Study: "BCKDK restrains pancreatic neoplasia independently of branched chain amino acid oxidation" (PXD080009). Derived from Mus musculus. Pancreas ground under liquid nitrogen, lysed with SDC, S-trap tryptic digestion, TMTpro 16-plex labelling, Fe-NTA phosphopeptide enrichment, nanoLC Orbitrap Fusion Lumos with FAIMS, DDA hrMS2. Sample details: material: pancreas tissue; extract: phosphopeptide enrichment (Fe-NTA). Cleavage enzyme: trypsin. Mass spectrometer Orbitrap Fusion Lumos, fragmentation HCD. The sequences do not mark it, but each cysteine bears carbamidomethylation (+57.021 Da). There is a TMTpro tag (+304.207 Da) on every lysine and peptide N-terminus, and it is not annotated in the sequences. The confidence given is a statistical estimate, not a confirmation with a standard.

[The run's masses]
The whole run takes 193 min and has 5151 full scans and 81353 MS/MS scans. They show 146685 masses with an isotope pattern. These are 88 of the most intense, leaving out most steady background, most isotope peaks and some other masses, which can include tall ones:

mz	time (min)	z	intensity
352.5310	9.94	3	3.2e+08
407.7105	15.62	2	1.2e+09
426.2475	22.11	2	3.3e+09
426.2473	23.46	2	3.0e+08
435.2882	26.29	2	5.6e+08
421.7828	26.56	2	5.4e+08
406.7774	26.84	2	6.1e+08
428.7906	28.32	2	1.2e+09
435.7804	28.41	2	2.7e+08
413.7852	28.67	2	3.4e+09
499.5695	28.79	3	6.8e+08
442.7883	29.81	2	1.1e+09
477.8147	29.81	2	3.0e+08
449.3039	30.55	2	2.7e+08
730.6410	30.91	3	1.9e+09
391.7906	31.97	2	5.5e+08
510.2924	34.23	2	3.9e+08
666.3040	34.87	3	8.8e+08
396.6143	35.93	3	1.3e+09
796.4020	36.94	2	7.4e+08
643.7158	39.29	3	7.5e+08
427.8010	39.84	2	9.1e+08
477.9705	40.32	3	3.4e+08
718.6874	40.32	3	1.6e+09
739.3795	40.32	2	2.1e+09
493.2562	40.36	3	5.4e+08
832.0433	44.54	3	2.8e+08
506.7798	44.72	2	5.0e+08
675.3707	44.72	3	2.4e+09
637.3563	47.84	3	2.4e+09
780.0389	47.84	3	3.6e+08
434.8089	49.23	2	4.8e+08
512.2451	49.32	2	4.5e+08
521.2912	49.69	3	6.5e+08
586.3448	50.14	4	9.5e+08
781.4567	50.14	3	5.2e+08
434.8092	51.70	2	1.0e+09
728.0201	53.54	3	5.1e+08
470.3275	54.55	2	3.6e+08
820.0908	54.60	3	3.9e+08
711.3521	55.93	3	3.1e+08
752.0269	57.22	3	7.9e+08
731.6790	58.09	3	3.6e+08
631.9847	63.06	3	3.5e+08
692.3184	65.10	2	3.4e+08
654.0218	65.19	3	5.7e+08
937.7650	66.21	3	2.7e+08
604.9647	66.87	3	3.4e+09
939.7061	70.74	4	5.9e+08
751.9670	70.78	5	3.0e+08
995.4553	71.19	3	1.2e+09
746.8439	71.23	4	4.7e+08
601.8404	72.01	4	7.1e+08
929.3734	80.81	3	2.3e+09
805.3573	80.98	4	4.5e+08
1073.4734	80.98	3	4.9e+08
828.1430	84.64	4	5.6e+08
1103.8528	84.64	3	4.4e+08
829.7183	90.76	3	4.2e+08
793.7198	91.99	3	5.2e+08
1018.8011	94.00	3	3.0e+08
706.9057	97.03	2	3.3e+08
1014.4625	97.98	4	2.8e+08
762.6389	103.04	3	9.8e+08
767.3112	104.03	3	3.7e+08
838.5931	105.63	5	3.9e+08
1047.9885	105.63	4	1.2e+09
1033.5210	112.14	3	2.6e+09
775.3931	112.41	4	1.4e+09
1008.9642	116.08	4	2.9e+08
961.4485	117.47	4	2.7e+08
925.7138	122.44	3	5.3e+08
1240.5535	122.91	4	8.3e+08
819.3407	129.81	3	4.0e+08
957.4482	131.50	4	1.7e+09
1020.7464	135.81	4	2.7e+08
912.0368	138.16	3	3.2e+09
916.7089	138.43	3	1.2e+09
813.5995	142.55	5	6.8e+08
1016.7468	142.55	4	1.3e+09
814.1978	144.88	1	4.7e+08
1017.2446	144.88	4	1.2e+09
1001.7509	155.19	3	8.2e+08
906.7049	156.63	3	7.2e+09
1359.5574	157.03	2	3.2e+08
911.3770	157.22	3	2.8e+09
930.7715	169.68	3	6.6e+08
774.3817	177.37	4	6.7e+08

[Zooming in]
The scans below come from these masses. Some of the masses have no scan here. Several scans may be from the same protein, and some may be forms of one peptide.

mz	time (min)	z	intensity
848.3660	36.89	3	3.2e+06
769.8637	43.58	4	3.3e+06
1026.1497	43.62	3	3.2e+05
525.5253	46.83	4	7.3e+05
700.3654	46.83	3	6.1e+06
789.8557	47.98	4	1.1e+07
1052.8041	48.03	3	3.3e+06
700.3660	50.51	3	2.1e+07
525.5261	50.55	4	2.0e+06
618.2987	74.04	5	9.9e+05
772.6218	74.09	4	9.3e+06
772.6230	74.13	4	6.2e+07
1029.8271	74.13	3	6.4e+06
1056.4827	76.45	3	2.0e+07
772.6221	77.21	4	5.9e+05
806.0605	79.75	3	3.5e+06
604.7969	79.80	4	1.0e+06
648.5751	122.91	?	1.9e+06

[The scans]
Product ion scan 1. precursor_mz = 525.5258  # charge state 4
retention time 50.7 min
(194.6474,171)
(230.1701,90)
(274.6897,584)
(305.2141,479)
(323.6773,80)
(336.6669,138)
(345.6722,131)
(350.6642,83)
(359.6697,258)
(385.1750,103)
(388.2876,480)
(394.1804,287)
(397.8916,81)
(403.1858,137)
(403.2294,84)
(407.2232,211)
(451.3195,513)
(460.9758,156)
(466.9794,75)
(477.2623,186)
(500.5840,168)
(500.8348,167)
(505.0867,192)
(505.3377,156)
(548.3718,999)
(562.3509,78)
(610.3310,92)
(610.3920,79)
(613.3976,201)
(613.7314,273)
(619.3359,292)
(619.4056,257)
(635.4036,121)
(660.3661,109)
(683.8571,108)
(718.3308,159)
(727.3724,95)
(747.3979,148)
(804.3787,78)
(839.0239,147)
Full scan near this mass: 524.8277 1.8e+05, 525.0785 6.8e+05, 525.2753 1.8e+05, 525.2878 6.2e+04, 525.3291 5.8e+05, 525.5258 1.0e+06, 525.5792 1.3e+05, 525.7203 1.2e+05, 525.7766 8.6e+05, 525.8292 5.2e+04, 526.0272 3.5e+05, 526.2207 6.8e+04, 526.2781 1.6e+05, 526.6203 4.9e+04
Assigned peaks:
- y(2) 2+, 274.6897
- cleaved tag, 305.2141
- y(1), 451.3195
- b(2), 477.2623
- y(2), 548.3718
- b(7)-H3PO4 2+, 619.3359
- y(3), 635.4036
- b(8)-H3PO4 2+, 683.8571
- b(5)-H3PO4, 718.3308
- b(9)-H3PO4 2+, 727.3724
Best candidate: GDGS[+79.9663]DSKESPK
Conf.: 85%
Close rivals: GDGSDS[+79.9663]KESPK (prob. 15%)
Positional isomers that this scan does not fully resolve.

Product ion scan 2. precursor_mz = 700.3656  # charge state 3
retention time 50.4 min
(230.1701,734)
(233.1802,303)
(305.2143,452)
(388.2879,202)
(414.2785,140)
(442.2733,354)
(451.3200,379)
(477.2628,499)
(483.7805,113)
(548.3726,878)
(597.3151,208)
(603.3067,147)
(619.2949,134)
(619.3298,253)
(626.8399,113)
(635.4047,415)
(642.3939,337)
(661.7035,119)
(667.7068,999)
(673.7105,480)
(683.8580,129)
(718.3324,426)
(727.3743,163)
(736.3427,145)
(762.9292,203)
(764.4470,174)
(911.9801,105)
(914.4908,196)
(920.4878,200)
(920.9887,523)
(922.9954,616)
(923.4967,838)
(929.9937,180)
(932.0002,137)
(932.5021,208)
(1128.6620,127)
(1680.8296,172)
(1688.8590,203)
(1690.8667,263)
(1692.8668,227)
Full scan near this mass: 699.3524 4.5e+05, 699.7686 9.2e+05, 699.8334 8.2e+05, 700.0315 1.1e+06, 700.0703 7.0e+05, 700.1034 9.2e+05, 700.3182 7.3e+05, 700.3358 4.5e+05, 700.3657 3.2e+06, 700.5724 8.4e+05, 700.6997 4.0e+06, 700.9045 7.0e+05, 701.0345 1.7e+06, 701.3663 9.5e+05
Same neutral mass as scan 1, in a different charge state and at about the same time. The peaks in common include that scan's b(2), y(1), y(2) and y(3).
Assigned peaks:
- cleaved tag, 305.2143
- y(1), 451.3200
- b(2), 477.2628
- y(2), 548.3726
- b(4)-H3PO4, 603.3067
- y(3), 635.4047
- y(6) 2+, 642.3939
- prec-H3PO4 3+, 667.7068
- b(8)-H3PO4 2+, 683.8580
- b(5)-H3PO4, 718.3324
- b(9)-H3PO4 2+, 727.3743
- y(9)-H3PO4 2+, 762.9292
- y(4), 764.4470
Best candidate: GDGS[+79.9663]DSKESPK
Conf.: 85%
Close rivals: GDGSDS[+79.9663]KESPK (prob. 10%)
Positional isomers that this scan does not fully resolve.

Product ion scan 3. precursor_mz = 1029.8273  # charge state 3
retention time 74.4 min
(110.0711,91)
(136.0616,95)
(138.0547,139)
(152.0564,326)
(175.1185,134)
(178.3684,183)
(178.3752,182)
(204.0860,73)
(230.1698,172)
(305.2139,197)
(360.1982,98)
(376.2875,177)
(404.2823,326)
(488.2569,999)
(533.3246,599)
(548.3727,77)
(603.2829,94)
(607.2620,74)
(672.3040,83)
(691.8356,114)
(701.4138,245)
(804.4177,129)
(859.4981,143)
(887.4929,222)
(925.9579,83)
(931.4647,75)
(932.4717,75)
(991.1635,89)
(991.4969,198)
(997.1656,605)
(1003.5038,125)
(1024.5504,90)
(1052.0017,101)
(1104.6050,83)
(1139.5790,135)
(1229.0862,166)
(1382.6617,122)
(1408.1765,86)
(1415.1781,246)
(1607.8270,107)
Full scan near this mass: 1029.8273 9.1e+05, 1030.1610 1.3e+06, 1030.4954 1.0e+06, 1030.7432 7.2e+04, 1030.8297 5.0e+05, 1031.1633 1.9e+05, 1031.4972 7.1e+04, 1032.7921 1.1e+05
Assigned peaks:
- imm(H), 110.0711
- y(1), 175.1185
- cleaved tag, 305.2139
- y(4), 360.1982
- a(1), 376.2875
- b(1), 404.2823
- y(6), 488.2569
- b(2), 533.3246
- y(7), 603.2829
- PAWHD internal, 607.2620
- y(8)-H3PO4, 672.3040
- b(9) 2+, 691.8356
- b(4), 701.4138
- y(14)-H3PO4 2+, 804.4177
- a(5), 859.4981
- b(5), 887.4929
- y(16)-H3PO4 2+, 925.9579
- prec-H3PO4 3+, 997.1656
- b(6), 1024.5504
- y(18)-H3PO4 2+, 1052.0017
- y(9)-H3PO4, 1104.6050
- b(7), 1139.5790
- y(21)-H3PO4 2+, 1229.0862
- b(9), 1382.6617
- y(14)-H3PO4, 1607.8270
Best candidate: VEPAWHDQDETSSVKS[+79.9663]DGAGGAR
Conf.: 95%

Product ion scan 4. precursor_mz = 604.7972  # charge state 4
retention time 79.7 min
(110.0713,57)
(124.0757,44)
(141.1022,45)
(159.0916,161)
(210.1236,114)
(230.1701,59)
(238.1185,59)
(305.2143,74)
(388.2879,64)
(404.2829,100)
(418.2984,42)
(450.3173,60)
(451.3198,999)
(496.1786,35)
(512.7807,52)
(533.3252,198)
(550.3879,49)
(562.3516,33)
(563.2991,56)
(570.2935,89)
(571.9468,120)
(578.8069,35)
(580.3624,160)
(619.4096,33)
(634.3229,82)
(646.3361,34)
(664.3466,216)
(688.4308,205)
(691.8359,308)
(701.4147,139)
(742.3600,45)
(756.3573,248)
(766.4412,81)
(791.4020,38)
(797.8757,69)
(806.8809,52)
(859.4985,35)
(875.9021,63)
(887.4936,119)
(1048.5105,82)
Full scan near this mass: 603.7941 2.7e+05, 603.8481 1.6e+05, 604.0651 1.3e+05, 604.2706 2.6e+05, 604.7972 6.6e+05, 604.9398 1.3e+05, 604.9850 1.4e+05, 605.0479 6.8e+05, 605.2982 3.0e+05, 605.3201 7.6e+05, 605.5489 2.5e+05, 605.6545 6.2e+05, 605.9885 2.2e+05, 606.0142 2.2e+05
Relative to scan 3, this peptide measures about 671.30 Da lighter. The peaks in common include scan 3's b(1), b(2), b(4), b(5) and b(9) 2+.
Assigned peaks:
- imm(H), 110.0713
- imm(W), 159.0916
- cleaved tag, 305.2143
- b(1), 404.2829
- y(1), 451.3198
- HDQD internal, 496.1786
- b(6) 2+, 512.7807
- b(2), 533.3252
- y(2), 550.3879
- b(7) 2+, 570.2935
- y(3)-H3PO4, 619.4096
- b(8) 2+, 634.3229
- b(9) 2+, 691.8359
- b(4), 701.4147
- b(10) 2+, 756.3573
- b(11)-H2O 2+, 797.8757
- b(11) 2+, 806.8809
- a(5), 859.4985
- b(5), 887.4936
Best candidate: VEPAWHDQDETSS[+79.9663]VK
Conf.: 65%
Close rivals: VEPAWHDQDETS[+79.9663]SVK (prob. 20%); VEPAWHDQDET[+79.9663]SSVK (prob. 10%)
Positional isomers that this scan does not fully resolve.

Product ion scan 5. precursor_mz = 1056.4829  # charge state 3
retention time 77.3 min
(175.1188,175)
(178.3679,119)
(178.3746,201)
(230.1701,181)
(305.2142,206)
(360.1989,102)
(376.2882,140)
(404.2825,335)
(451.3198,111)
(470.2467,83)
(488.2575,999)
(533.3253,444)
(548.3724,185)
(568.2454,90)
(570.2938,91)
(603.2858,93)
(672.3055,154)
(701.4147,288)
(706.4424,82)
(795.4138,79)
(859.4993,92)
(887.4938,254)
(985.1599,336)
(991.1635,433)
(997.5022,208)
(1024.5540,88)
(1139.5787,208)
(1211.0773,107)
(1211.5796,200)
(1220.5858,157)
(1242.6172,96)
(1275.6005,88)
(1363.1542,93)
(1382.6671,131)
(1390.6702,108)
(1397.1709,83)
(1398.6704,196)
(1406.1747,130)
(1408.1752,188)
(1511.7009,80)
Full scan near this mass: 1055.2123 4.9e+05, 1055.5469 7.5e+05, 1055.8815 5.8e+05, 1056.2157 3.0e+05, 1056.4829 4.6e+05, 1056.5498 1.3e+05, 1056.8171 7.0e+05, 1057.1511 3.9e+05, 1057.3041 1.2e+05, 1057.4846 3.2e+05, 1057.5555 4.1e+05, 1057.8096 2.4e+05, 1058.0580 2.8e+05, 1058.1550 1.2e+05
Assigned peaks:
- y(1), 175.1188
- cleaved tag, 305.2142
- y(4), 360.1989
- a(1), 376.2882
- b(1), 404.2825
- y(6), 488.2575
- b(2), 533.3253
- b(7) 2+, 570.2938
- y(7), 603.2858
- y(8)-H3PO4, 672.3055
- b(4), 701.4147
- a(5), 859.4993
- b(5), 887.4938
- b(6), 1024.5540
- b(7), 1139.5787
- b(9), 1382.6671
- b(10), 1511.7009
Best candidate: VEPAWHDQDETS[+79.9663]SVKS[+79.9663]DGAGGAR
Conf.: 40%
Close rivals: VEPAWHDQDETSS[+79.9663]VKS[+79.9663]DGAGGAR (prob. 35%); VEPAWHDQDET[+79.9663]SSVKS[+79.9663]DGAGGAR (prob. 15%); VEPAWHDQDETS[+79.9663]S[+79.9663]VKSDGAGGAR (prob. 5%)
Positional isomers that this scan does not fully resolve.

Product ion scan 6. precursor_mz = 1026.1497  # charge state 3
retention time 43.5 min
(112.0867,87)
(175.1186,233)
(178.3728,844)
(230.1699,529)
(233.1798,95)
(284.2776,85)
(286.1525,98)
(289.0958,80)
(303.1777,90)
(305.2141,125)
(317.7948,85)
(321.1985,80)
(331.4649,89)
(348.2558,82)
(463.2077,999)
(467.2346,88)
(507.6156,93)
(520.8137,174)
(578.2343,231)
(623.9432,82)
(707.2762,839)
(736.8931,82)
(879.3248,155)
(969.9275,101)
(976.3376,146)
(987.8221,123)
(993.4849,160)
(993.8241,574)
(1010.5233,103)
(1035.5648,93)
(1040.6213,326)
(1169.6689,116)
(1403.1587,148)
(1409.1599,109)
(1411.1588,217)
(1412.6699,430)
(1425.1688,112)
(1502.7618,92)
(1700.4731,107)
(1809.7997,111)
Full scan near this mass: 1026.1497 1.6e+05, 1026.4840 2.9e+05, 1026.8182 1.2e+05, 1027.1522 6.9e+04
Assigned peaks:
- imm(R-NH3), 112.0867
- y(1), 175.1186
- y(2)-NH3, 286.1525
- CQ internal, 289.0958
- y(2), 303.1777
- cleaved tag, 305.2141
- y(3), 463.2077
- b(4) 2+, 520.8137
- y(4), 578.2343
- y(5), 707.2762
- y(7), 879.3248
- y(14)-H3PO4 2+, 969.9275
- y(8)-NH3, 976.3376
- prec-H3PO4 3+, 993.4849
- b(4), 1040.6213
- b(5), 1169.6689
- y(13)-H3PO4, 1809.7997
Best candidate: TKSDES[+79.9663]GEEKNGDEDCQR
Conf.: 90%

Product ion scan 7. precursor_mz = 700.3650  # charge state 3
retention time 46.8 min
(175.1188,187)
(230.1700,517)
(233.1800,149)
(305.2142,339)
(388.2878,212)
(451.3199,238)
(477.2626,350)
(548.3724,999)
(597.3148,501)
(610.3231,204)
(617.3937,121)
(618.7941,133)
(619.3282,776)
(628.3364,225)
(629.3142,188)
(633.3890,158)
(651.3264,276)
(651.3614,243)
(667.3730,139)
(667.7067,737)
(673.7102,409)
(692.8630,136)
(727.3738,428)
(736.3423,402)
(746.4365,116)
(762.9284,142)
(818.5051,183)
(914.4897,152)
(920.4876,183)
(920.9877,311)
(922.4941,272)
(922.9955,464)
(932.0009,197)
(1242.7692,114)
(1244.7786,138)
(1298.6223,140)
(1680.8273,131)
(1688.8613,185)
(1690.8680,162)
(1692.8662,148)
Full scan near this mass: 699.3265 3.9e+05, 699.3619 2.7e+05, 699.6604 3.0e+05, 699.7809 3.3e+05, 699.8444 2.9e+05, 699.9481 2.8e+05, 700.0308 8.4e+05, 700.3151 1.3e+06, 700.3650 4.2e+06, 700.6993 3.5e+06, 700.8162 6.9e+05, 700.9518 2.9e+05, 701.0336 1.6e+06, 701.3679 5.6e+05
Same neutral mass as scan 1, in a different charge state, but 4 min earlier. A modification may sit on another residue here, which would move the fragments between the two sites. Shared peaks include scan 1's b(2), y(1) and y(2).
Assigned peaks:
- cleaved tag, 305.2142
- y(1), 451.3199
- b(2), 477.2626
- y(2), 548.3724
- y(3)-H3PO4, 617.3937
- b(7) 2+, 628.3364
- y(6)-H3PO4 2+, 633.3890
- prec-H3PO4 3+, 667.7067
- b(8) 2+, 692.8630
- b(9)-H3PO4 2+, 727.3738
- b(5), 736.3423
- y(4)-H3PO4, 746.4365
- y(9)-H3PO4 2+, 762.9284
Best candidate: GDGSDSKES[+79.9663]PK
Conf.: 99%

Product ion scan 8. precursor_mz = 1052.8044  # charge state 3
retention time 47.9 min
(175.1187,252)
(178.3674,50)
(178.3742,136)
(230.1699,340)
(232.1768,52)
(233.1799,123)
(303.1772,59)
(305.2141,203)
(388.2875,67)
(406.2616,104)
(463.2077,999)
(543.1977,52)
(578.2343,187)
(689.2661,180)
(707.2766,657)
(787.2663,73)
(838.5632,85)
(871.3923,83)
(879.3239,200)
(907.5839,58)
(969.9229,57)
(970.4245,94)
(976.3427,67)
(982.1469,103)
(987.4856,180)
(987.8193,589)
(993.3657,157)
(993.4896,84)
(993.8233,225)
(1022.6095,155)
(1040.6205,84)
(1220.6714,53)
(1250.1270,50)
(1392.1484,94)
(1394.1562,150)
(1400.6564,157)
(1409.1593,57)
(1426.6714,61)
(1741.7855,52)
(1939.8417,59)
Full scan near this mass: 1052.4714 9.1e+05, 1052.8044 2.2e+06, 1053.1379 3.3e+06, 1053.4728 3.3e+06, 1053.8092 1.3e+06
Against scan 6, the neutral mass is about 79.96 Da heavier. The peaks in common include scan 6's y(1), y(2), y(3), y(4), y(5) and y(7).
Assigned peaks:
- y(1), 175.1187
- y(2), 303.1772
- cleaved tag, 305.2141
- b(1), 406.2616
- y(3), 463.2077
- y(4), 578.2343
- y(5)-H2O, 689.2661
- y(5), 707.2766
- b(2), 838.5632
- y(7), 879.3239
- b(3)-H3PO4, 907.5839
- y(14)-H3PO4 2+, 969.9229
- y(14)-H3PO4 2+ isotope, 970.4245
- y(8)-NH3, 976.3427
- y(8), 993.3657
- b(4)-H3PO4, 1022.6095
Best candidate: TKS[+79.9663]DES[+79.9663]GEEKNGDEDCQR
Conf.: 99%

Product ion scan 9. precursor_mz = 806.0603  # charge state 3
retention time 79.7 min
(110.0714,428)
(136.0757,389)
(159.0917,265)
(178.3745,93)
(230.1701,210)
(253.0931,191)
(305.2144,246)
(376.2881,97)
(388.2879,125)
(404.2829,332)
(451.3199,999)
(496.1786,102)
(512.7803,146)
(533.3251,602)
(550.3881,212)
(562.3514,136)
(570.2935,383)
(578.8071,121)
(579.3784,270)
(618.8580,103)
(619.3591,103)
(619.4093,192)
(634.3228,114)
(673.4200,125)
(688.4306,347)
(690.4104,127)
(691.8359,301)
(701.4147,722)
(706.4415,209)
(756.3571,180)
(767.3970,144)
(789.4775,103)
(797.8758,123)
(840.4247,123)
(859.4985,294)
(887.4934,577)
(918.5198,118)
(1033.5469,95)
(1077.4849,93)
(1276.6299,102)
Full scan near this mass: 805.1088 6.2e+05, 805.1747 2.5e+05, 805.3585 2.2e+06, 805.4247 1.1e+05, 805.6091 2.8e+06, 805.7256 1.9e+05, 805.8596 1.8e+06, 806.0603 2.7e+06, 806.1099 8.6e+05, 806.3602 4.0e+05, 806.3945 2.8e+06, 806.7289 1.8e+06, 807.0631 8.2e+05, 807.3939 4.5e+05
Against scan 3, the neutral mass is about 671.30 Da lighter. Recurring here: that scan's b(1), b(2), b(4), b(5) and b(9) 2+.
Assigned peaks:
- imm(H), 110.0714
- imm(W), 159.0917
- HD internal, 253.0931
- cleaved tag, 305.2144
- a(1), 376.2881
- b(1), 404.2829
- y(1), 451.3199
- HDQD internal, 496.1786
- b(6) 2+, 512.7803
- b(2), 533.3251
- y(2), 550.3881
- b(7) 2+, 570.2935
- y(3)-H3PO4, 619.4093
- b(8) 2+, 634.3228
- a(4), 673.4200
- b(9) 2+, 691.8359
- b(4), 701.4147
- y(4)-H3PO4, 706.4415
- b(10) 2+, 756.3571
- b(11)-H2O 2+, 797.8758
- a(5), 859.4985
- b(5), 887.4934
Best candidate: VEPAWHDQDETSS[+79.9663]VK
Conf.: 90%
Close rivals: VEPAWHDQDETS[+79.9663]SVK (prob. 5%)
Positional isomers that this scan does not fully resolve.

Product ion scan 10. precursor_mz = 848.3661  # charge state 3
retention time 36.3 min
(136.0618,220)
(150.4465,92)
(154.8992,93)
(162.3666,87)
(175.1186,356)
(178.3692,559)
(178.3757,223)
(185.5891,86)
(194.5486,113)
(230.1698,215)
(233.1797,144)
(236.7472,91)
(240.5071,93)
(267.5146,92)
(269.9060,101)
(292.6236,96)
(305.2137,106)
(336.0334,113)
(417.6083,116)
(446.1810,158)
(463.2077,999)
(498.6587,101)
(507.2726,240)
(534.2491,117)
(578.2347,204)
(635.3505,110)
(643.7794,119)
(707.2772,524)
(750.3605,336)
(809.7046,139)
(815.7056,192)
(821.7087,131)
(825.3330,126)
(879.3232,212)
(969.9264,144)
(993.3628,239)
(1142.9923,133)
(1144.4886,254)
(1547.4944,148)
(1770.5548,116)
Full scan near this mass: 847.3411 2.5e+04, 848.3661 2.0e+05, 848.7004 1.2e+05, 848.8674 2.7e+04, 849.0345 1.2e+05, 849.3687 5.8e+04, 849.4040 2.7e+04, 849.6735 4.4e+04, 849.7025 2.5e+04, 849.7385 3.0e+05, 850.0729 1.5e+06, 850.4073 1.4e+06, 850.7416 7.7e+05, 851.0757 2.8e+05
Against scan 6, the neutral mass is about 533.35 Da lighter. Recurring here: scan 6's y(1), y(3), y(4), y(5) and y(7). Shifted by that mass: scan 6's b(4) to 507.2726 (b(2) here).
Assigned peaks:
- y(1), 175.1186
- cleaved tag, 305.2137
- y(3)-NH3, 446.1810
- y(3), 463.2077
- b(2), 507.2726
- y(4), 578.2347
- y(5), 707.2772
- prec-H3PO4 3+, 815.7056
- y(7), 879.3232
- y(14)-H3PO4 2+, 969.9264
- y(8), 993.3628
Best candidate: SDES[+79.9663]GEEKNGDEDCQR
Conf.: 90%

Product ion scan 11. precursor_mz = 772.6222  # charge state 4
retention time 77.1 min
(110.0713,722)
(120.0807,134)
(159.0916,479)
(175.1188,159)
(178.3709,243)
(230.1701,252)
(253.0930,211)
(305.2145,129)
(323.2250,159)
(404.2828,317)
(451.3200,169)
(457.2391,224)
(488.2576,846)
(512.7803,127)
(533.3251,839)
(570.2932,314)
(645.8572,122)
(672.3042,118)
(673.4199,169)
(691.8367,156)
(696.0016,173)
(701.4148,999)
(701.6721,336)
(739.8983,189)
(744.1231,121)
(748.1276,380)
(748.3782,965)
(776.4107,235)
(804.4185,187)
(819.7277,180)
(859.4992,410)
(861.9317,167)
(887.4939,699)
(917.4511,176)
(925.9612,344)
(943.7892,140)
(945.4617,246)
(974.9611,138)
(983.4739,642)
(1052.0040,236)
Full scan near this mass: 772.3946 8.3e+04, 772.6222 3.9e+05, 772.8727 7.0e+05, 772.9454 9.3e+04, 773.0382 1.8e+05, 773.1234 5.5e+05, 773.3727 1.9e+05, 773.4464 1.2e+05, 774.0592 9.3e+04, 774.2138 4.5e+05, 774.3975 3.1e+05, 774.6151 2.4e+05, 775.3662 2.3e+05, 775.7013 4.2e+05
The same neutral mass as scan 3, in a different charge state, but 3 min later. The peaks in common include scan 3's b(1), b(2), b(4), b(5), b(9) 2+, y(1) and y(6).
Assigned peaks:
- imm(H), 110.0713
- imm(W), 159.0916
- y(1), 175.1188
- HD internal, 253.0930
- cleaved tag, 305.2145
- b(1), 404.2828
- y(6), 488.2576
- b(6) 2+, 512.7803
- b(2), 533.3251
- b(7) 2+, 570.2932
- y(11)-H3PO4 2+, 645.8572
- y(8)-H3PO4, 672.3042
- a(4), 673.4199
- b(9) 2+, 691.8367
- b(4), 701.4148
- y(13)-H3PO4 2+, 739.8983
- prec-H3PO4 4+, 748.1276
- prec-H3PO4 4+ isotope, 748.3782
- y(14)-H3PO4 2+, 804.4185
- a(5), 859.4992
- y(15)-H3PO4 2+, 861.9317
- b(5), 887.4939
- y(16)-H3PO4 2+, 925.9612
- y(17)-H3PO4 2+, 983.4739
- y(18)-H3PO4 2+, 1052.0040
Best candidate: VEPAWHDQDETSSVKS[+79.9663]DGAGGAR
Conf.: 75%
Close rivals: VEPAWHDQDETSS[+79.9663]VKSDGAGGAR (prob. 20%)
Positional isomers that this scan does not fully resolve.

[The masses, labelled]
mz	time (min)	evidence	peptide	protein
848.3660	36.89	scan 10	SDES[+79.9663]GEEKNGDEDCQR	Larp1
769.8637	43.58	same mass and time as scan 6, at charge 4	TKSDES[+79.9663]GEEKNGDEDCQR	Larp1
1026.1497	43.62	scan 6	TKSDES[+79.9663]GEEKNGDEDCQR	Larp1
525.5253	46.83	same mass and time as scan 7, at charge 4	GDGSDSKES[+79.9663]PK	Larp1
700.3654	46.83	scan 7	GDGSDSKES[+79.9663]PK	Larp1
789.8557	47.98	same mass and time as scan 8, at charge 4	TKS[+79.9663]DES[+79.9663]GEEKNGDEDCQR	Larp1
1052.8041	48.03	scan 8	TKS[+79.9663]DES[+79.9663]GEEKNGDEDCQR	Larp1
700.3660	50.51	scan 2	GDGS[+79.9663]DSKESPK (site uncertain)	Larp1
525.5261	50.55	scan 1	GDGS[+79.9663]DSKESPK (site uncertain)	Larp1
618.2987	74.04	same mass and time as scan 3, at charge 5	VEPAWHDQDETSSVKS[+79.9663]DGAGGAR	Larp1
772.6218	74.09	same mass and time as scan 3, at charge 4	VEPAWHDQDETSSVKS[+79.9663]DGAGGAR	Larp1
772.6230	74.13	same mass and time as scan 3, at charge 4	VEPAWHDQDETSSVKS[+79.9663]DGAGGAR	Larp1
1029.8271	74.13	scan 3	VEPAWHDQDETSSVKS[+79.9663]DGAGGAR	Larp1
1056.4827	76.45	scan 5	VEPAWHDQDETS[+79.9663]SVKS[+79.9663]DGAGGAR (site uncertain)	Larp1
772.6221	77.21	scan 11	VEPAWHDQDETSSVKS[+79.9663]DGAGGAR (site uncertain)	Larp1
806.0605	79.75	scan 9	VEPAWHDQDETSS[+79.9663]VK (site uncertain)	Larp1
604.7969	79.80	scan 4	VEPAWHDQDETSS[+79.9663]VK (site uncertain)	Larp1
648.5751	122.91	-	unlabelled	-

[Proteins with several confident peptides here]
- Scans 1, 2, 3, 4, 5, 6, 7, 8, 9, 10 and 11: 5 peptides of La-related protein 1 (Larp1, Q6ZQ58). These scans cover residues 185-213 and 287-309 of its 1072 residues.